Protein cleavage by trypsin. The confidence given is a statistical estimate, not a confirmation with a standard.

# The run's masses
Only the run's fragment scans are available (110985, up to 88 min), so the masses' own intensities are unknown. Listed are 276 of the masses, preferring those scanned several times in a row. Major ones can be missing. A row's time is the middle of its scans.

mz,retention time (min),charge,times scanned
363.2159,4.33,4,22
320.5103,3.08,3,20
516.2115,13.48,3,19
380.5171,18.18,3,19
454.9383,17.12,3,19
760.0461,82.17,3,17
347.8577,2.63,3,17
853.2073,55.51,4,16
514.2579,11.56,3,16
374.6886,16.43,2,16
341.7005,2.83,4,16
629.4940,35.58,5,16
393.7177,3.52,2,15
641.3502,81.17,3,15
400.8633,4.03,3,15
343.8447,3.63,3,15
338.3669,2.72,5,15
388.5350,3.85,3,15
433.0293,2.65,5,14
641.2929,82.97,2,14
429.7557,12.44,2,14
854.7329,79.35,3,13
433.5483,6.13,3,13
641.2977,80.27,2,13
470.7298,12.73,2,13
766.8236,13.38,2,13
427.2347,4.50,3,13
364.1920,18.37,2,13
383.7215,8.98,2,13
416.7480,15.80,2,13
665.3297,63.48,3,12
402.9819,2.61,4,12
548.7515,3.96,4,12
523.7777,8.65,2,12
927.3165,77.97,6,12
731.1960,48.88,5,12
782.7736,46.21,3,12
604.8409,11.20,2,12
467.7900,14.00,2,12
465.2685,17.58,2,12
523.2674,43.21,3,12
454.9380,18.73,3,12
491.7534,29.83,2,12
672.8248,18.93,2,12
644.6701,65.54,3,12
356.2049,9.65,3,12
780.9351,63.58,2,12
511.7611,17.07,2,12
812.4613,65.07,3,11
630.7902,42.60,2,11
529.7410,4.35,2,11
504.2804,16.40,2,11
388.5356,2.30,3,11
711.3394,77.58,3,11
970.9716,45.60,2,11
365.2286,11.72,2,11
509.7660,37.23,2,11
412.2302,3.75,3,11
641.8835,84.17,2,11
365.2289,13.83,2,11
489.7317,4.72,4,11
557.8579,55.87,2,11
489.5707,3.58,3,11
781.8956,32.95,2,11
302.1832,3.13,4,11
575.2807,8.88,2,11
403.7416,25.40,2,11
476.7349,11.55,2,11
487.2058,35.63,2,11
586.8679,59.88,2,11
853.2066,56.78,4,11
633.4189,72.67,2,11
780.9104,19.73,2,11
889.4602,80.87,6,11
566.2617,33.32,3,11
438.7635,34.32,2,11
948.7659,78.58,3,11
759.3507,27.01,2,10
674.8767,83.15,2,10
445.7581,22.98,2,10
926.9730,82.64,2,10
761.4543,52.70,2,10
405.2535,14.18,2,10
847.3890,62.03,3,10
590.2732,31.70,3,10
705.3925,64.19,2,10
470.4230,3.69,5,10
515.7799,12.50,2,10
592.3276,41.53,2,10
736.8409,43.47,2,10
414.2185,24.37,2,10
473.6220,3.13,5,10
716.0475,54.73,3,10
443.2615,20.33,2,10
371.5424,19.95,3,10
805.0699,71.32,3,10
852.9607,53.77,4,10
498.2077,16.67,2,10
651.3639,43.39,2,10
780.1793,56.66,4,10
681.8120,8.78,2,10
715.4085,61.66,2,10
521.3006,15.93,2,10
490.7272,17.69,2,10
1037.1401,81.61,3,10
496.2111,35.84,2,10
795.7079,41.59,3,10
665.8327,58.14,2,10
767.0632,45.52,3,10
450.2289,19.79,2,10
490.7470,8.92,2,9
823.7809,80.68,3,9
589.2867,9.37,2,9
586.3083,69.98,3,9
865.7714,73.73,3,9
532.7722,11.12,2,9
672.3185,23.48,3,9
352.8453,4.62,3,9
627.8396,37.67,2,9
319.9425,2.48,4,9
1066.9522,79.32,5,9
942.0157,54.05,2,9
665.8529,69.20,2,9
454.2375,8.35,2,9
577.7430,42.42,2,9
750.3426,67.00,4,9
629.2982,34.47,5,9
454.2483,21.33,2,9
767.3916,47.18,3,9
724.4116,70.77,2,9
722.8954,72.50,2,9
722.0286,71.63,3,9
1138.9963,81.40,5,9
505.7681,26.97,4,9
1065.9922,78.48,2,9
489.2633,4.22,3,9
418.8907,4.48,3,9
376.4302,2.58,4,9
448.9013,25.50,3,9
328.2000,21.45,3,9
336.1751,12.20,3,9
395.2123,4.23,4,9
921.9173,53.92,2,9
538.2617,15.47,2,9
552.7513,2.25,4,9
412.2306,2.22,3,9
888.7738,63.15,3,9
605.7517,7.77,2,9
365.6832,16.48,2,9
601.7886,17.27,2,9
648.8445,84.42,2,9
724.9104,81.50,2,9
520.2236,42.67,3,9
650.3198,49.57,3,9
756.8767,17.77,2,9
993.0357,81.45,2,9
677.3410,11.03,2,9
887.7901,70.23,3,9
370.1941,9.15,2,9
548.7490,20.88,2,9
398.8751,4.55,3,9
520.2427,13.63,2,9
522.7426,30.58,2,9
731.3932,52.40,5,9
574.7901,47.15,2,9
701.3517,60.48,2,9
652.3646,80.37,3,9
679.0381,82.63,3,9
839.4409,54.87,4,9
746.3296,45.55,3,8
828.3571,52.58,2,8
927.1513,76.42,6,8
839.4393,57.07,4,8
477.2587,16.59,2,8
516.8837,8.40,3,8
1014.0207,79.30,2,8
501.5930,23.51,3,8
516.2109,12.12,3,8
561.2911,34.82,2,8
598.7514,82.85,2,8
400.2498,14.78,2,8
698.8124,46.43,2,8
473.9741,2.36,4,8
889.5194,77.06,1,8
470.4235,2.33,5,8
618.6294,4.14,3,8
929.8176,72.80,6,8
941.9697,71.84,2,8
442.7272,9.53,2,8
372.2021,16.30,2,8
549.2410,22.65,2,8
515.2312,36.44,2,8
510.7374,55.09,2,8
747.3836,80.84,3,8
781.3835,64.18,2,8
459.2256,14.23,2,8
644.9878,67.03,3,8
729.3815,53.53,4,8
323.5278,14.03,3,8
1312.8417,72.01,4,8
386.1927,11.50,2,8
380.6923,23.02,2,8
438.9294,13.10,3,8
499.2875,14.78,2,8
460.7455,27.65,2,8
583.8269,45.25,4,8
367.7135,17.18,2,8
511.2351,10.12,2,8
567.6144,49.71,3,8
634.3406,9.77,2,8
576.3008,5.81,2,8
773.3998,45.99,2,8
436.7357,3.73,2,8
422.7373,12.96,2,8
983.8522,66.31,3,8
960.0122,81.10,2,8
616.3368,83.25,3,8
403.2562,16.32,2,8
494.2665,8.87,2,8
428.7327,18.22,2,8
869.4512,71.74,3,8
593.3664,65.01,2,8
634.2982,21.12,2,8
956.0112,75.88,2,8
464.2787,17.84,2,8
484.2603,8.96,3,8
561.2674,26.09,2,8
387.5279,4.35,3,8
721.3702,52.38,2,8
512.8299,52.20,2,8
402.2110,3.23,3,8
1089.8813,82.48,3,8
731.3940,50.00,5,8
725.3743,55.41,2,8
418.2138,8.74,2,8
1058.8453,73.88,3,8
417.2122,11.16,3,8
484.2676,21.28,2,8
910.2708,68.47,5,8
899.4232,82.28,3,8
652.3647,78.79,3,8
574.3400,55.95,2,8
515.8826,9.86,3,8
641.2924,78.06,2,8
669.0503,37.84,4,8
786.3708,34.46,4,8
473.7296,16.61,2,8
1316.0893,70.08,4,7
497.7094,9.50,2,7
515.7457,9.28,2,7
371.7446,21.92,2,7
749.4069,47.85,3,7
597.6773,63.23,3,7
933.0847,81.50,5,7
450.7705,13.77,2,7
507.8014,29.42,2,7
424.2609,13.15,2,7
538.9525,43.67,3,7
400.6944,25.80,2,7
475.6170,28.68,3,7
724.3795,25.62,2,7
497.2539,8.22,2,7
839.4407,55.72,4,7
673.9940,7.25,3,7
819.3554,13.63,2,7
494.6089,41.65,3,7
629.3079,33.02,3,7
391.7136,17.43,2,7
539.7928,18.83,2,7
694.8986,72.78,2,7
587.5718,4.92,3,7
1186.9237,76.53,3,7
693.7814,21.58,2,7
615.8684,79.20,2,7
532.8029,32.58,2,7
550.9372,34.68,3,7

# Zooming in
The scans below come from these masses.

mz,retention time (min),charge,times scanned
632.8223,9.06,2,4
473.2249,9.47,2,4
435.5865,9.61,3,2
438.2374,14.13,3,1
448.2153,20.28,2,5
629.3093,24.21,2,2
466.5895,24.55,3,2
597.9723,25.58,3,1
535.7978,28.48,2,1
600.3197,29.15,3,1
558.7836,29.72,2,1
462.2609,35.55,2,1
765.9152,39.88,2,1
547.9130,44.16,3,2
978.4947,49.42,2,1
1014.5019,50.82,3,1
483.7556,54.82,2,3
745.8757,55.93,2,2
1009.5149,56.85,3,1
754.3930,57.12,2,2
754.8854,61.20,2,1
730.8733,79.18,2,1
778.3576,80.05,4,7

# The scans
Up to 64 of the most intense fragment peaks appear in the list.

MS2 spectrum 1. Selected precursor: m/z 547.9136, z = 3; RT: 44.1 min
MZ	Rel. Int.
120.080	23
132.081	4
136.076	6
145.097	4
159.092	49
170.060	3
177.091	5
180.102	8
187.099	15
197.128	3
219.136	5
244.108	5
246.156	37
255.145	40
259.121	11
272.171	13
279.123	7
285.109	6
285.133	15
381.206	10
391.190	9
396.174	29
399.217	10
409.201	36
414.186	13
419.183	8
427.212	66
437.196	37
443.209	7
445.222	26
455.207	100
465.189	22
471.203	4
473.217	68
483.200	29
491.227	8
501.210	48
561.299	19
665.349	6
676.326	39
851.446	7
Top candidate: unassigned

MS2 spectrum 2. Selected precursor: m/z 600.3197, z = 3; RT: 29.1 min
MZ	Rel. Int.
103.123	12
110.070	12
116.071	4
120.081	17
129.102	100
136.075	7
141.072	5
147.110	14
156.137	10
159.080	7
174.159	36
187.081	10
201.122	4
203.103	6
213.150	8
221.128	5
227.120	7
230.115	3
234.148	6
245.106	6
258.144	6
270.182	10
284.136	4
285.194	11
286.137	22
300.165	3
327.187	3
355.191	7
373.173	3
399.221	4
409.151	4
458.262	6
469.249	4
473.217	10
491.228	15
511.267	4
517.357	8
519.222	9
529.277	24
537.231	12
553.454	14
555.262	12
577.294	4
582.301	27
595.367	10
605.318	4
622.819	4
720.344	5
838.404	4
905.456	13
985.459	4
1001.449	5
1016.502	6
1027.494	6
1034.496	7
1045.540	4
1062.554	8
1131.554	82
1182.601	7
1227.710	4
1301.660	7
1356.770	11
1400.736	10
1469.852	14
Top candidate: ADVIVGLPEGKDEELSK
Reliability: secure
Alternative assignments: -
Fragment ions: [(129.102, "y(1)-H2O+"), (1131.554, "y(10)+"), (286.137, "b(3)+"), (905.456, "y(8)+"), (1400.736, "y(13)+"), (270.182, "IVG internal"), (1301.660, "y(12)+"), (1034.496, "y(9)+"), (1016.502, "y(9)-H2O+"), (234.148, "y(2)+"), (458.262, "y(4)-H2O+"), (258.144, "a(3)+"), (720.344, "y(6)+"), (622.819, "y(11)++"), (399.221, "b(4)+"), (605.318, "y(5)+"), (373.173, "KDE internal")]

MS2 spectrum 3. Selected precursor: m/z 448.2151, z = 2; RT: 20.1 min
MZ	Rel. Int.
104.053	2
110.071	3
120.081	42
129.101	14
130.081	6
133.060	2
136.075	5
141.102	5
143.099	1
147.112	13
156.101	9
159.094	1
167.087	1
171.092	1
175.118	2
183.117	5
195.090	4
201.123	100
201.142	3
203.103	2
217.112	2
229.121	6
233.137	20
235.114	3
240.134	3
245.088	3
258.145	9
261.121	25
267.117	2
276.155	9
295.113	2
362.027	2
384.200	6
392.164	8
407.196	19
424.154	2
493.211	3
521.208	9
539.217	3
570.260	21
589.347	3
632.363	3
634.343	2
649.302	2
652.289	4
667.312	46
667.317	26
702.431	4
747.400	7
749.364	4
Top candidate: DIPYMEK
Reliability: probable
Alternative assignments: -
Fragment ions: [(201.123, "a(2)+"), (667.312, "y(5)+"), (261.121, "PY internal"), (570.260, "y(4)+"), (407.196, "y(3)+"), (129.101, "y(1)-H2O+"), (147.112, "y(1)+"), (521.208, "PYME internal"), (276.155, "y(2)+"), (258.145, "y(2)-H2O+"), (392.164, "PYM internal"), (229.121, "b(2)+"), (136.075, "Imm-Y"), (649.302, "y(5)-H2O+"), (295.113, "YM internal"), (267.117, "YM-CO internal"), (104.053, "Imm-M"), (424.154, "YME internal")]

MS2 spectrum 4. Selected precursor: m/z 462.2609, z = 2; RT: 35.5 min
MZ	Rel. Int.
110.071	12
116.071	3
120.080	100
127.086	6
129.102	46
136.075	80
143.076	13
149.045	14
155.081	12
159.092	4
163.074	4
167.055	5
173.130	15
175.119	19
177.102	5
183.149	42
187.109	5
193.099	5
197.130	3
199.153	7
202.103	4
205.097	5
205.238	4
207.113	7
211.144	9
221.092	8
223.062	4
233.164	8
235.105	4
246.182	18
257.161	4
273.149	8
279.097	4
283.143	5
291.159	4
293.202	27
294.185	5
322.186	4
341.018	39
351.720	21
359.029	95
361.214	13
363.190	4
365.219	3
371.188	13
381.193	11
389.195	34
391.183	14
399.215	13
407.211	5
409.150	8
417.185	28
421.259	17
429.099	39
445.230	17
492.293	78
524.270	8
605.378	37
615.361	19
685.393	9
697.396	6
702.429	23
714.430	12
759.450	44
Top candidate: YGPIAFVR via the M+1 peak
Reliability: secure
Alternative assignments: -
Fragment ions: [(120.080, "Imm-F"), (136.075, "Imm-Y"), (492.293, "y(4)+"), (759.450, "y(7)+"), (605.378, "y(5)+"), (702.429, "y(6)+"), (351.720, "y(6)++"), (175.119, "y(1)+"), (421.259, "y(3)+"), (221.092, "b(2)+"), (193.099, "a(2)+"), (257.161, "y(2)-NH3+")]

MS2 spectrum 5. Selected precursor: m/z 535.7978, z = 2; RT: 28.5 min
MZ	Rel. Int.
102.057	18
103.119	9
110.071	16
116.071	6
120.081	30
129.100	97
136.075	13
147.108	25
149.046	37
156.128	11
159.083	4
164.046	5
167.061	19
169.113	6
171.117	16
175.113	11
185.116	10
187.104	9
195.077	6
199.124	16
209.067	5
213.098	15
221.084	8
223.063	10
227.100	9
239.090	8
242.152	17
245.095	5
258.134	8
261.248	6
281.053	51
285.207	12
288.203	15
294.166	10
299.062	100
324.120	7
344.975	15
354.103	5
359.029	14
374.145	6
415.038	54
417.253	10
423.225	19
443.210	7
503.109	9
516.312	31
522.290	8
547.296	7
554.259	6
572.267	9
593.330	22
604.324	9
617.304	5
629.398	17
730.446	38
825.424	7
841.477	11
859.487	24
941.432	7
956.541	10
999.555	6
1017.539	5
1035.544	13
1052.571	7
Top candidate: NPETLVELR
Reliability: secure
Alternative assignments: -
Fragment ions: [(730.446, "y(6)+"), (516.312, "y(4)+"), (859.487, "y(7)+"), (629.398, "y(5)+"), (288.203, "y(2)+"), (841.477, "y(7)-H2O+"), (956.541, "y(8)+"), (324.120, "b(3)-NH3+"), (195.077, "b(2)-NH3+")]

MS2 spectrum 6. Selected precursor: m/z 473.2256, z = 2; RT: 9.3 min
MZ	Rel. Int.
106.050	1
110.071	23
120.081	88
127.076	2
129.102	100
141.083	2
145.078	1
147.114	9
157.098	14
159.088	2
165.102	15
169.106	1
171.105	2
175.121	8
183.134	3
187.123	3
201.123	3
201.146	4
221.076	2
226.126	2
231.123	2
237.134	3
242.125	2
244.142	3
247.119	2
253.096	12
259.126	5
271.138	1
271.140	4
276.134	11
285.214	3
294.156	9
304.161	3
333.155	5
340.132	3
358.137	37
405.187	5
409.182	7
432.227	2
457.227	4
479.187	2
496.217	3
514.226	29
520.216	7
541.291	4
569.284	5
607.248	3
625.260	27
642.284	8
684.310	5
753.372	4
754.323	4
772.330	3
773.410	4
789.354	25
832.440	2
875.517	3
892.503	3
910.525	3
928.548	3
Top candidate: GVFQGVHDS
Reliability: secure
Alternative assignments: -
Fragment ions: [(129.102, "a(2)+"), (120.081, "Imm-F"), (358.137, "y(3)+"), (514.226, "y(5)+"), (625.260, "y(6)-NH3+"), (789.354, "y(7)+"), (110.071, "Imm-H"), (157.098, "b(2)+"), (253.096, "HD internal"), (276.134, "FQ internal"), (294.156, "GVH internal"), (642.284, "y(6)+"), (409.182, "GVHD internal"), (333.155, "FQG internal"), (772.330, "y(7)-NH3+"), (496.217, "y(5)-H2O+"), (304.161, "b(3)+"), (237.134, "VH internal"), (432.227, "b(4)+"), (221.076, "y(2)+"), (106.050, "y(1)+")]

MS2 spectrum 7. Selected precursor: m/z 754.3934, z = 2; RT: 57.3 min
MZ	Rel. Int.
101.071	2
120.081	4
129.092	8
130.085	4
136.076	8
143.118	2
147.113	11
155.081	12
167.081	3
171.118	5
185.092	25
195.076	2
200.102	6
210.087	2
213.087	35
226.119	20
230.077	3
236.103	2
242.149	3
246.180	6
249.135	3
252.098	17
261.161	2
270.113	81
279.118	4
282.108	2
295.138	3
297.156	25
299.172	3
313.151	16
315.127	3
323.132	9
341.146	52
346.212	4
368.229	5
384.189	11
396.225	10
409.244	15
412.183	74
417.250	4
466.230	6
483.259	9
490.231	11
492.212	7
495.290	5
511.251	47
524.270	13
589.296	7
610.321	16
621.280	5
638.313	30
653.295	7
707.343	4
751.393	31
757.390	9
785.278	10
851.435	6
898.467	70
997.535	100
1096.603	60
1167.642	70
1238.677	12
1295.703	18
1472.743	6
Top candidate: DPGAAVVFINDYVK
Reliability: secure
Alternative assignments: -
Fragment ions: [(997.535, "y(8)+"), (412.183, "b(5)+"), (1167.642, "y(10)+"), (898.467, "y(7)+"), (1096.603, "y(9)+"), (341.146, "b(4)+"), (511.251, "b(6)+"), (213.087, "b(2)+"), (751.393, "y(6)+"), (638.313, "y(5)+"), (185.092, "a(2)+"), (297.156, "PGAA internal"), (226.119, "PGA internal"), (1295.703, "y(12)+"), (252.098, "b(3)-H2O+"), (313.151, "a(4)+"), (610.321, "b(7)+"), (409.244, "y(3)+"), (524.270, "y(4)+"), (1238.677, "y(11)+"), (155.081, "PG internal"), (490.231, "FIND internal"), (147.113, "y(1)+"), (384.189, "a(5)+"), (396.225, "PGAAV internal"), (323.132, "b(4)-H2O+"), (483.259, "a(6)+"), (757.390, "b(8)+"), (136.076, "Imm-Y"), (492.212, "NDYV internal"), (246.180, "y(2)+"), (200.102, "GAA internal"), (495.290, "PGAAVV internal"), (417.250, "AVVF internal"), (346.212, "VVF internal"), (120.081, "Imm-F"), (130.085, "y(1)-NH3+"), (299.172, "GAAV internal"), (242.149, "AAV internal"), (230.077, "ND internal"), (195.076, "b(2)-H2O+"), (261.161, "FI internal")]

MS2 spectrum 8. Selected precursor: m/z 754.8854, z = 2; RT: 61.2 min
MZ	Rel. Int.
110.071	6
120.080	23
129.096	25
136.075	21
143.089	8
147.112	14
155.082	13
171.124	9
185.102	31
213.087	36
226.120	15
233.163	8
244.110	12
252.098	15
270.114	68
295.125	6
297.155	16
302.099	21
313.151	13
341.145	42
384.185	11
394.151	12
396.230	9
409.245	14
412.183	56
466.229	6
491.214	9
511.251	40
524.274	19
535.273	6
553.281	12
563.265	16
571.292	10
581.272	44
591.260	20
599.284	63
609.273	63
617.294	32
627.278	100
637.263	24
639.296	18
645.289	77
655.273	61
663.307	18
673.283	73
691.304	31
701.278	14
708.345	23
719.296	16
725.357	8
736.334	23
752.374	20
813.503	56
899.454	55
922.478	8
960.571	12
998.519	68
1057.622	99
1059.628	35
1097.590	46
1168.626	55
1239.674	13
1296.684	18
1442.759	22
Against scan 7, this peptide measures about 0.98 Da heavier. The peaks in common include that scan's b(2)+, b(4)+, b(5)+, b(6)+, y(1)+, y(3)+ and y(4)+. Moved by the same mass: that scan's y(5)+ to 639.296, y(6)+ to 752.374, y(7)+ to 899.454, y(8)+ to 998.519, y(9)+ to 1097.590.
Top candidate: DPGAAVVFIN(deam)DYVK
Reliability: secure
Alternative assignments: -
Fragment ions: [(998.519, "y(8)+"), (412.183, "b(5)+"), (899.454, "y(7)+"), (1168.626, "y(10)+"), (1097.590, "y(9)+"), (341.145, "b(4)+"), (511.251, "b(6)+"), (213.087, "b(2)+"), (120.080, "Imm-F"), (136.075, "Imm-Y"), (752.374, "y(6)+"), (524.274, "y(4)+"), (1296.684, "y(12)+"), (639.296, "y(5)+"), (297.155, "PGAA internal"), (226.120, "PGA internal"), (252.098, "b(3)-H2O+"), (147.112, "y(1)+"), (409.245, "y(3)+"), (1239.674, "y(11)+"), (313.151, "a(4)+"), (384.185, "a(5)+"), (491.214, "FIN(deam)D internal")]

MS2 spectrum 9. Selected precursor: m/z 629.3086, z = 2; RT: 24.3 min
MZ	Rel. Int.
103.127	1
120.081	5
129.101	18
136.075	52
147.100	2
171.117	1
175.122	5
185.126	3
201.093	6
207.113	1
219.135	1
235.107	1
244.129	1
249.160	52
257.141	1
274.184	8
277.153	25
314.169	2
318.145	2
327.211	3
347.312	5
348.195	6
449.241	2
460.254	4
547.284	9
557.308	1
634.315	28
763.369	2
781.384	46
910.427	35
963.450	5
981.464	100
Top candidate: YLAEFSSGEVR
Reliability: secure
Alternative assignments: -
Fragment ions: [(981.464, "y(9)+"), (136.075, "Imm-Y"), (249.160, "a(2)+"), (781.384, "y(7)+"), (910.427, "y(8)+"), (634.315, "y(6)+"), (277.153, "b(2)+"), (547.284, "y(5)+"), (274.184, "y(2)+"), (348.195, "b(3)+"), (175.122, "y(1)+"), (120.081, "Imm-F"), (963.450, "y(9)-H2O+"), (460.254, "y(4)+"), (763.369, "y(7)-H2O+"), (314.169, "LAE internal"), (235.107, "FS internal"), (207.113, "FS-CO internal")]

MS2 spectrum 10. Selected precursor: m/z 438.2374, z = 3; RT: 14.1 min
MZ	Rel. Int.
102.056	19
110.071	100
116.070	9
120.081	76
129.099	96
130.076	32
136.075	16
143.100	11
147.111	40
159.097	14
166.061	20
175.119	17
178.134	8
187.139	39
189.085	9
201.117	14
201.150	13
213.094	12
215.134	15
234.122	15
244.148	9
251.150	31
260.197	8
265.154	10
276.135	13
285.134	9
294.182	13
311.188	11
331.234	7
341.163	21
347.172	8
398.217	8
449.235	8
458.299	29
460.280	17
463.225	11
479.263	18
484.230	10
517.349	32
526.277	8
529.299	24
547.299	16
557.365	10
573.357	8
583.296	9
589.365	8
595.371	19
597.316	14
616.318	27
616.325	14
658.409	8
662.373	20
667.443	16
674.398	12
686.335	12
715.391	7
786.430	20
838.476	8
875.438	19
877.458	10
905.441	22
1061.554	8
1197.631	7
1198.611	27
Top candidate: LHFQAVHANFK via the M+1 peak
Reliability: secure
Alternative assignments: -
Fragment ions: [(110.071, "Imm-H"), (120.081, "Imm-F"), (147.111, "y(1)+"), (251.150, "b(2)+"), (616.318, "y(5)+"), (1198.611, "y(10)+"), (786.430, "y(7)+"), (479.263, "y(4)+"), (597.316, "b(5)+"), (294.182, "y(2)+"), (484.230, "HFQA internal"), (583.296, "b(10)++"), (526.277, "b(4)+"), (449.235, "y(8)-NH3++"), (347.172, "FQA internal"), (398.217, "b(3)+"), (1061.554, "y(9)+"), (715.391, "y(6)+")]

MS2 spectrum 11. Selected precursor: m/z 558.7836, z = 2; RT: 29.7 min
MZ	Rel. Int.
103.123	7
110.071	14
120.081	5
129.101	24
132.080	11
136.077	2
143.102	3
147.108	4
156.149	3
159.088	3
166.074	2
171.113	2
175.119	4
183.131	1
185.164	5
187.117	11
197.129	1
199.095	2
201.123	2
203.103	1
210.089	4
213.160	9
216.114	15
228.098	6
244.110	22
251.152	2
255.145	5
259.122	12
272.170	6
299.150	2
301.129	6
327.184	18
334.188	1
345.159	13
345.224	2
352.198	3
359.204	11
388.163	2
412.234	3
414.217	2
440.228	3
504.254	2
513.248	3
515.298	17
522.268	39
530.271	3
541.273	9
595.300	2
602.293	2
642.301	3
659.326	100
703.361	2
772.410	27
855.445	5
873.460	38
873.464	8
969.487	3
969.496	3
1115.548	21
Top candidate: GWTIHYSPR
Reliability: secure
Alternative assignments: -
Fragment ions: [(659.326, "y(5)+"), (522.268, "y(4)+"), (873.460, "y(7)+"), (772.410, "y(6)+"), (244.110, "b(2)+"), (216.114, "a(2)+"), (110.071, "Imm-H"), (345.159, "b(3)+"), (359.204, "y(3)+"), (301.129, "HY internal"), (272.170, "y(2)+"), (255.145, "y(2)-NH3+"), (855.445, "y(7)-H2O+"), (175.119, "y(1)+"), (642.301, "y(5)-NH3+"), (352.198, "TIH internal"), (530.271, "y(8)++"), (440.228, "b(4)-H2O+"), (388.163, "HYS internal"), (595.300, "b(5)+"), (251.152, "IH internal"), (504.254, "y(4)-H2O+"), (136.077, "Imm-Y"), (414.217, "IHY internal"), (334.188, "TIH-H2O internal")]

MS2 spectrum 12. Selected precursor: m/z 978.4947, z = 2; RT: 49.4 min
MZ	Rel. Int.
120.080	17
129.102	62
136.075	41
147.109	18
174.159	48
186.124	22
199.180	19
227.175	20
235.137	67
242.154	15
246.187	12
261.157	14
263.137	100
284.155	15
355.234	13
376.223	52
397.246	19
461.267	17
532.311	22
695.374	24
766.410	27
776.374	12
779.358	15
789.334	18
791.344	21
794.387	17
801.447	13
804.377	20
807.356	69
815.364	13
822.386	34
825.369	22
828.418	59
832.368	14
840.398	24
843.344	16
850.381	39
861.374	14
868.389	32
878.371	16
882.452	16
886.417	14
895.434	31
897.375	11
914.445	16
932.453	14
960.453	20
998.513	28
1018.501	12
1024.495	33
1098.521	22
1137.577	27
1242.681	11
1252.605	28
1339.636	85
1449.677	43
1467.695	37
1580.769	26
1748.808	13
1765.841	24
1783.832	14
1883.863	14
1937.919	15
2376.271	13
Top candidate: YVILQSDLEEAYASQVK
Reliability: probable
Alternative assignments: -
Fragment ions: [(263.137, "b(2)+"), (1339.636, "y(12)+"), (129.102, "y(1)-H2O+"), (376.223, "b(3)+"), (1449.677, "y(13)-H2O+"), (136.075, "Imm-Y"), (1467.695, "y(13)+"), (1024.495, "y(9)+"), (1252.605, "y(11)+"), (766.410, "y(7)+"), (1137.577, "y(10)+"), (1580.769, "y(14)+"), (695.374, "y(6)+"), (532.311, "y(5)+"), (461.267, "y(4)+"), (355.234, "ILQ internal")]

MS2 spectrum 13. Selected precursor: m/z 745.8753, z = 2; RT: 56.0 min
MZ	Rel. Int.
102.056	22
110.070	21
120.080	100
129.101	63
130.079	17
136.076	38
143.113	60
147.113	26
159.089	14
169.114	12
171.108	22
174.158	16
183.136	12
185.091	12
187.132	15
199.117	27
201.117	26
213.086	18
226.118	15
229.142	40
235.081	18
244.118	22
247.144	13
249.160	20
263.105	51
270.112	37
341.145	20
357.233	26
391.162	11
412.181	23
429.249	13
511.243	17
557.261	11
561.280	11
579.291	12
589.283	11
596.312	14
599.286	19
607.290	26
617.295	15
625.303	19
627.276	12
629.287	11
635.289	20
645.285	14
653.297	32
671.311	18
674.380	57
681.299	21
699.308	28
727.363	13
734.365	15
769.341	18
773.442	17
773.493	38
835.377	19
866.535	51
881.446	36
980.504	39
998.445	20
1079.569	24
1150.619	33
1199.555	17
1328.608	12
Top candidate: DPGAAVVFIN(-nh3)DYVK
Reliability: outside chance
Alternative assignments: -
Fragment ions: [(120.080, "Imm-F"), (129.101, "y(1)-H2O+"), (980.504, "y(8)+"), (136.076, "Imm-Y"), (270.112, "b(3)+"), (881.446, "y(7)+"), (1150.619, "y(10)+"), (147.113, "y(1)+"), (1079.569, "y(9)+"), (412.181, "b(5)+"), (341.145, "b(4)+"), (213.086, "b(2)+"), (511.243, "b(6)+"), (226.118, "PGA internal"), (734.365, "y(6)+"), (185.091, "a(2)+")]

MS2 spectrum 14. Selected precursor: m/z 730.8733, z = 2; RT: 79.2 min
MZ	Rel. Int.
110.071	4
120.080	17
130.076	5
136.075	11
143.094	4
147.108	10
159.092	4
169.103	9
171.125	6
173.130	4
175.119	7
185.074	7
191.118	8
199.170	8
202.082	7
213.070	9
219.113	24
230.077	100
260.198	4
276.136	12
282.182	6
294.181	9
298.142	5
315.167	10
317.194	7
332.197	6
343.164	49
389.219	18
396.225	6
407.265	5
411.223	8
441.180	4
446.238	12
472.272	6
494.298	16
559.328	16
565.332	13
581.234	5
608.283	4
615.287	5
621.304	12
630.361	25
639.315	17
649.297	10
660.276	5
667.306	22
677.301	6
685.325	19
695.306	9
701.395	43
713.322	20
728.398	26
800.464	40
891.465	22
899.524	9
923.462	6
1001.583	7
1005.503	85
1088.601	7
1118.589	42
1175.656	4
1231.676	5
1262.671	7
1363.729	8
Top candidate: DNLINYYASLFK
Reliability: secure
Alternative assignments: -
Fragment ions: [(230.077, "b(2)+"), (1005.503, "y(8)+"), (343.164, "b(3)+"), (1118.589, "y(9)+"), (728.398, "y(6)+"), (891.465, "y(7)+"), (120.080, "Imm-F"), (494.298, "y(4)+"), (565.332, "y(5)+"), (446.238, "y(7)++"), (136.075, "Imm-Y"), (315.167, "a(3)+"), (294.181, "y(2)+"), (202.082, "a(2)+"), (407.265, "y(3)+"), (1231.676, "y(10)+"), (441.180, "NYY internal")]
Likely interfering peptide: FAIPAINVTSSSTVVAALEAAR [z=3] - y(1)+ 175.119, b(2)+ 219.113, y(3)+ 317.194, b(3)+ 332.197, y(6)+ 630.361, y(7)+ 701.395, y(8)+ 800.464

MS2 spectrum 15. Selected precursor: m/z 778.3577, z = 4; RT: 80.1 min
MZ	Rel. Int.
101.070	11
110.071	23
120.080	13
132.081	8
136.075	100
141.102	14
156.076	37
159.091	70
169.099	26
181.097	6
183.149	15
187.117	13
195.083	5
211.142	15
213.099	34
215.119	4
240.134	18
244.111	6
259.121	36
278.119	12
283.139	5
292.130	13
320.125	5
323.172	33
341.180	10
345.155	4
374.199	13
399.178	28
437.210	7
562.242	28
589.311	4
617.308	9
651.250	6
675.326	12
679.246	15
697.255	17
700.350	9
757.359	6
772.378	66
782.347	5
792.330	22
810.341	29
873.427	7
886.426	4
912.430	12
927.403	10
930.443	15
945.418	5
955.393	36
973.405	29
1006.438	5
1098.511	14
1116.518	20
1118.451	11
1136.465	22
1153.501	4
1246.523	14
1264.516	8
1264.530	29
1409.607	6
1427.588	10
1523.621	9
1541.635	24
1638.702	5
Top candidate: EEDWHLYYQYNPAATIWGTPLYWGH
Reliability: secure
Alternative assignments: -
Fragment ions: [(136.075, "Imm-Y"), (159.091, "Imm-W"), (772.378, "y(6)+"), (156.076, "y(1)+"), (955.393, "b(7)-H2O+"), (213.099, "y(2)+"), (973.405, "b(7)+"), (810.341, "b(6)+"), (1264.530, "b(9)+"), (399.178, "y(3)+"), (562.242, "y(4)+"), (169.099, "PA internal"), (1541.635, "b(11)+"), (110.071, "Imm-H"), (1136.465, "b(8)+"), (792.330, "b(6)-H2O+"), (1116.518, "y(9)+"), (240.134, "PAA internal"), (697.255, "b(5)+"), (930.443, "y(8)+"), (679.246, "b(5)-H2O+"), (1098.511, "y(9)-H2O+"), (1246.523, "b(9)-H2O+"), (141.102, "PA-CO internal"), (292.130, "YQ internal"), (912.430, "y(8)-H2O+"), (675.326, "y(5)+"), (1118.451, "b(8)-H2O+"), (101.070, "Imm-Q"), (341.180, "PAAT internal"), (1427.588, "b(10)+"), (1523.621, "b(11)-H2O+"), (617.308, "PLYWG internal"), (873.427, "y(7)+"), (782.347, "a(6)+"), (1638.702, "b(12)+"), (283.139, "NPA internal"), (345.155, "WGT internal")]

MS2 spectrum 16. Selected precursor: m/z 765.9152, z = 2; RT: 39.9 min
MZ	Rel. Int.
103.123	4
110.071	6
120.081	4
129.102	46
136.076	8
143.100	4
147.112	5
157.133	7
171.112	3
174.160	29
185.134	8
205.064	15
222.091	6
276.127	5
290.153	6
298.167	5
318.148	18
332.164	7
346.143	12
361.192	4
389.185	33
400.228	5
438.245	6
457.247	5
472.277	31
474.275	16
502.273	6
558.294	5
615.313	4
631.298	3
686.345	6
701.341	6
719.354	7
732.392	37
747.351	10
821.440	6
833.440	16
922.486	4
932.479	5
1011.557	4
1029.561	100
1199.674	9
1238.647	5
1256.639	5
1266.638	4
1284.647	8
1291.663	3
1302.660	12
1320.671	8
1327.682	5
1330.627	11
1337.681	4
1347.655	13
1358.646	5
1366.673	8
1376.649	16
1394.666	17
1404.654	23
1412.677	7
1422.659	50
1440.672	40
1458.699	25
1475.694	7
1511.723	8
Top candidate: AIM(ox)GIPVTPYPVEK
Reliability: uncertain
Alternative assignments: AIM(ox)GLPVTPYPVEK (uncertain)
Fragment ions under the best match: [(1029.561, "y(9)+"), (129.102, "y(1)-H2O+"), (732.392, "y(6)+"), (389.185, "b(4)+"), (472.277, "y(4)+"), (318.148, "IM(ox)G internal"), (474.275, "a(5)+"), (833.440, "y(7)+"), (1199.674, "y(11)+"), (136.076, "Imm-Y"), (332.164, "b(3)+"), (157.133, "a(2)+"), (502.273, "b(5)+"), (457.247, "PYPV internal"), (558.294, "PVTPY internal"), (147.112, "y(1)+"), (361.192, "a(4)+"), (1011.557, "y(9)-H2O+")]

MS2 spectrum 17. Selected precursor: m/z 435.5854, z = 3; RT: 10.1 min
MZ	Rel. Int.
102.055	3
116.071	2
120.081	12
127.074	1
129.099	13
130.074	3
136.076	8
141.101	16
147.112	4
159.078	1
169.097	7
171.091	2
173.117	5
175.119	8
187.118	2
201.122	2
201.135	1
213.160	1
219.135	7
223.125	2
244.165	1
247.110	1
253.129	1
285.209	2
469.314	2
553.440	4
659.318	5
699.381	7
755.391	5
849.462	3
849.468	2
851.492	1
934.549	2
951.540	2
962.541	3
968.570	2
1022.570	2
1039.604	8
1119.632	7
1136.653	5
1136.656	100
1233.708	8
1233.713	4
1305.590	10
Top candidate: APPALRPENAIR
Reliability: secure
Alternative assignments: -
Fragment ions: [(141.101, "a(2)+"), (175.119, "y(1)+"), (1039.604, "y(9)+"), (1233.708, "y(11)+"), (169.097, "b(2)+"), (699.381, "y(6)+"), (1119.632, "y(10)-NH3+"), (1136.653, "y(10)+"), (102.055, "Imm-E"), (968.570, "y(8)+"), (951.540, "y(8)-NH3+"), (1022.570, "y(9)-NH3+")]

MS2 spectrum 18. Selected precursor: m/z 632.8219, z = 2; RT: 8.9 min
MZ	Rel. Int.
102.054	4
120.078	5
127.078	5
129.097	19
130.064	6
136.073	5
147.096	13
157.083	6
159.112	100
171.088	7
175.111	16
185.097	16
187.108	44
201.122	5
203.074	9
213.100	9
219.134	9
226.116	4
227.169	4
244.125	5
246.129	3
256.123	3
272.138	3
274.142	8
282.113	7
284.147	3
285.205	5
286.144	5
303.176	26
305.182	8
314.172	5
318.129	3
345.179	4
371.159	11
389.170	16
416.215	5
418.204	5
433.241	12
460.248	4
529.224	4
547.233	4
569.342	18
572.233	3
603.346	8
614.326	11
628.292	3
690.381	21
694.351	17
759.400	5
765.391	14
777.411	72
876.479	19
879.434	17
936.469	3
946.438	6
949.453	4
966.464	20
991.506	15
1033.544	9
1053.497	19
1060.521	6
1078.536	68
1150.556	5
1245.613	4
Top candidate: SVSDVSSAVQSAK
Reliability: secure
Alternative assignments: -
Fragment ions: [(159.112, "a(2)+"), (777.411, "y(8)+"), (1078.536, "y(11)+"), (187.108, "b(2)+"), (690.381, "y(7)+"), (876.479, "y(9)+"), (389.170, "b(4)+"), (991.506, "y(10)+"), (433.241, "y(4)+"), (371.159, "b(4)-H2O+"), (603.346, "y(6)+"), (305.182, "y(3)+"), (274.142, "b(3)+"), (1060.521, "y(11)-H2O+"), (201.122, "y(2)-NH3+"), (759.400, "y(8)-H2O+"), (416.215, "y(4)-NH3+"), (345.179, "VSSA internal")]

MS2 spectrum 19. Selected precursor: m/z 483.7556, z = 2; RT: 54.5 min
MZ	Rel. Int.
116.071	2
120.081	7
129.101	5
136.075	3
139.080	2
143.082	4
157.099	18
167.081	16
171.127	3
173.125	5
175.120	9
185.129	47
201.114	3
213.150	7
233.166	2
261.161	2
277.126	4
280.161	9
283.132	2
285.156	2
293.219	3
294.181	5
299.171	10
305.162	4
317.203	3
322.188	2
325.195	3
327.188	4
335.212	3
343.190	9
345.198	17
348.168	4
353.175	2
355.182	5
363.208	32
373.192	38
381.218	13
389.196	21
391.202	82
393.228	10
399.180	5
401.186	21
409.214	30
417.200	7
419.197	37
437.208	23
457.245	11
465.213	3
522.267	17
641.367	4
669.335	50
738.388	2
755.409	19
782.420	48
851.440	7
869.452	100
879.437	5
Top candidate: PSLFEAFR
Reliability: secure
Alternative assignments: -
Fragment ions: [(869.452, "y(7)+"), (669.335, "y(5)+"), (782.420, "y(6)+"), (157.099, "a(2)+"), (522.267, "y(4)+"), (167.081, "b(2)-H2O+"), (393.228, "y(3)+"), (175.120, "y(1)+"), (120.081, "Imm-F"), (851.440, "y(7)-H2O+"), (305.162, "y(2)-NH3+"), (322.188, "y(2)+")]

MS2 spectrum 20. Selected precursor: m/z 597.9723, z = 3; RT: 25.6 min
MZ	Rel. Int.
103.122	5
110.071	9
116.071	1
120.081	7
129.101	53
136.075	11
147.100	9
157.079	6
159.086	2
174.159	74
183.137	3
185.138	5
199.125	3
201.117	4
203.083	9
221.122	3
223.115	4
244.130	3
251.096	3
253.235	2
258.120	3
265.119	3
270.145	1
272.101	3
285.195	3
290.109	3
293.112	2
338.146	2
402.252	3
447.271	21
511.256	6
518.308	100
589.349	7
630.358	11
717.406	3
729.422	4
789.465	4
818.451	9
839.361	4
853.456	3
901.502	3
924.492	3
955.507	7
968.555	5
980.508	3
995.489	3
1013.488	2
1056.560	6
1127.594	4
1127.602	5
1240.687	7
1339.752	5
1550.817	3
Top candidate: SDSYVIATHTQPVFAR
Reliability: secure
Alternative assignments: -
Fragment ions: [(136.075, "Imm-Y"), (110.071, "Imm-H"), (818.451, "y(7)+"), (120.081, "Imm-F"), (1240.687, "y(11)+"), (589.349, "y(5)+"), (955.507, "y(8)+"), (1056.560, "y(9)+"), (1339.752, "y(12)+"), (1127.594, "y(10)+"), (717.406, "y(6)+")]

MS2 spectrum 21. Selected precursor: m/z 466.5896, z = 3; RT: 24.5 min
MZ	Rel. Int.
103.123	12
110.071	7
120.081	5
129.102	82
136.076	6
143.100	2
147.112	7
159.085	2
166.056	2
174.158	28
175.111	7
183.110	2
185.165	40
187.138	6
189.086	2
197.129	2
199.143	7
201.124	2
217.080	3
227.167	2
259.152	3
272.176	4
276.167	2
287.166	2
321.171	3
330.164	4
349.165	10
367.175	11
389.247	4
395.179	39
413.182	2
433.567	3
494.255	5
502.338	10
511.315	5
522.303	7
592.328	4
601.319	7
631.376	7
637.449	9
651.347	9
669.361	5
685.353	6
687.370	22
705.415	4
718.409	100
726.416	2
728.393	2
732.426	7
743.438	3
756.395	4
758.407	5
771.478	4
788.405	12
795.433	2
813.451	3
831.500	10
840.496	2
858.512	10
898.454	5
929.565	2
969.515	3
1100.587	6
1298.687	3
Top candidate: VPTLAQHESFLR
Reliability: probable
Alternative assignments: -
Fragment ions: [(788.405, "y(6)+"), (651.347, "y(5)+"), (110.071, "Imm-H"), (601.319, "y(10)++"), (522.303, "y(4)+"), (1100.587, "y(9)+"), (494.255, "y(8)++"), (120.081, "Imm-F"), (898.454, "y(7)-H2O+"), (433.567, "y(11)+++"), (1298.687, "y(11)+"), (197.129, "b(2)+")]

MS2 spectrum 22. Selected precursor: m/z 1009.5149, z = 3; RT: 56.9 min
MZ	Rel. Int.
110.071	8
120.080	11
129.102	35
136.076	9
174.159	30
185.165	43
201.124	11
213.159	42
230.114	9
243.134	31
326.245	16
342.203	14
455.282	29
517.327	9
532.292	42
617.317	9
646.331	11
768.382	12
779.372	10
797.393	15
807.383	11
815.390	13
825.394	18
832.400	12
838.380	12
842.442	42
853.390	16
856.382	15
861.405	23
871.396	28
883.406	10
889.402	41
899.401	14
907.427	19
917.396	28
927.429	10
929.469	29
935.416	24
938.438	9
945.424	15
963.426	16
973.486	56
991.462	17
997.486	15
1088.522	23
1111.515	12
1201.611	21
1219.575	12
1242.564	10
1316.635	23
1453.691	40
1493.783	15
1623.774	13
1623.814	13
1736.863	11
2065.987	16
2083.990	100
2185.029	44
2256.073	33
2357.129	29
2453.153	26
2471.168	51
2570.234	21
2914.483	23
Top candidate: VIIEVNTATPSFEGLHDIDMPVNPPYR via the M+2 peak
Reliability: secure
Alternative assignments: -
Fragment ions: [(2083.990, "y(18)+"), (973.486, "y(8)+"), (2471.168, "y(22)+"), (2185.029, "y(19)+"), (185.165, "a(2)+"), (842.442, "y(7)+"), (532.292, "y(4)+"), (213.159, "b(2)+"), (1453.691, "y(12)+"), (2256.073, "y(20)+"), (243.134, "IE internal"), (455.282, "b(4)+"), (2357.129, "y(21)+"), (2453.153, "y(22)-H2O+"), (1088.522, "y(9)+"), (1316.635, "y(11)+"), (2570.234, "y(23)+"), (1201.611, "y(10)+"), (326.245, "b(3)+"), (2065.987, "y(18)-H2O+"), (342.203, "IEV internal"), (1623.814, "y(14)+"), (646.331, "y(5)+"), (120.080, "Imm-F"), (136.076, "Imm-Y"), (110.071, "Imm-H")]

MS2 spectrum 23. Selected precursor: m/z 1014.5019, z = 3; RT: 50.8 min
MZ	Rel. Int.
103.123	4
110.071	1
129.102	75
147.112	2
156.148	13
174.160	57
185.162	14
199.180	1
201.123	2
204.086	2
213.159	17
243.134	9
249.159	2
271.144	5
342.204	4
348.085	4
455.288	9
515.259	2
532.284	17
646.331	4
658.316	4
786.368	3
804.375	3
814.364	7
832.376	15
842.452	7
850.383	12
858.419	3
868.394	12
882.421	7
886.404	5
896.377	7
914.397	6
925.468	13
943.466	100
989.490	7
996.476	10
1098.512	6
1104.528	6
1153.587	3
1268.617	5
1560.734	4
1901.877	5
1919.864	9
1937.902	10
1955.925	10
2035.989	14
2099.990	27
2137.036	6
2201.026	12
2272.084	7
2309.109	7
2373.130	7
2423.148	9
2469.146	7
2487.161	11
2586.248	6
Top candidate: VIIEVN(deam)TATPSFEGLHDIDM(ox)PVNPPYR
Reliability: uncertain
Alternative assignments: VIIEVNTATPSFEGLHDIDM(ox)PVNPPYR via the M+1 peak (outside chance)
Fragment ions under the best match: [(2099.990, "y(18)+"), (532.284, "y(4)+"), (213.159, "b(2)+"), (185.162, "a(2)+"), (2035.989, "b(19)-NH3+"), (2201.026, "y(19)+"), (455.288, "b(4)+"), (2272.084, "y(20)+"), (842.452, "y(7)+"), (989.490, "y(8)+"), (2373.130, "y(21)+"), (1104.528, "y(9)+"), (2137.036, "y(19)-CH4SO+"), (342.204, "IEV internal"), (646.331, "y(5)+"), (515.259, "y(4)-NH3+"), (110.071, "Imm-H")]

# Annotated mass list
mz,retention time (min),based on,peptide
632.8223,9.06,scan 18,SVSDVSSAVQSAK
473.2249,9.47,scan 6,GVFQGVHDS
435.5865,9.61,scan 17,APPALRPENAIR
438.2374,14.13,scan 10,LHFQAVHANFK via the M+1 peak
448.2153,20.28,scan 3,DIPYMEK
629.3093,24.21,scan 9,YLAEFSSGEVR
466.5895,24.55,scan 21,VPTLAQHESFLR
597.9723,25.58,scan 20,SDSYVIATHTQPVFAR
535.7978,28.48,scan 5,NPETLVELR
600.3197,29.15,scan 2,ADVIVGLPEGKDEELSK
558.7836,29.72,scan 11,GWTIHYSPR
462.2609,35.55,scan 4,YGPIAFVR via the M+1 peak
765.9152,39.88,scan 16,AIM(ox)GIPVTPYPVEK (I or L uncertain)
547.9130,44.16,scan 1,unknown
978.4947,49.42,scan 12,YVILQSDLEEAYASQVK
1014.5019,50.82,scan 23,VIIEVN(deam)TATPSFEGLHDIDM(ox)PVNPPYR (uncertain)
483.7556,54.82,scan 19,PSLFEAFR
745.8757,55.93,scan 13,DPGAAVVFIN(-nh3)DYVK (only a guess)
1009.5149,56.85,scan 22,VIIEVNTATPSFEGLHDIDMPVNPPYR via the M+2 peak
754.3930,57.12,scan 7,DPGAAVVFINDYVK
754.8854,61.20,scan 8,DPGAAVVFIN(deam)DYVK
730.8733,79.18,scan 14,DNLINYYASLFK
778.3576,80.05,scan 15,EEDWHLYYQYNPAATIWGTPLYWGH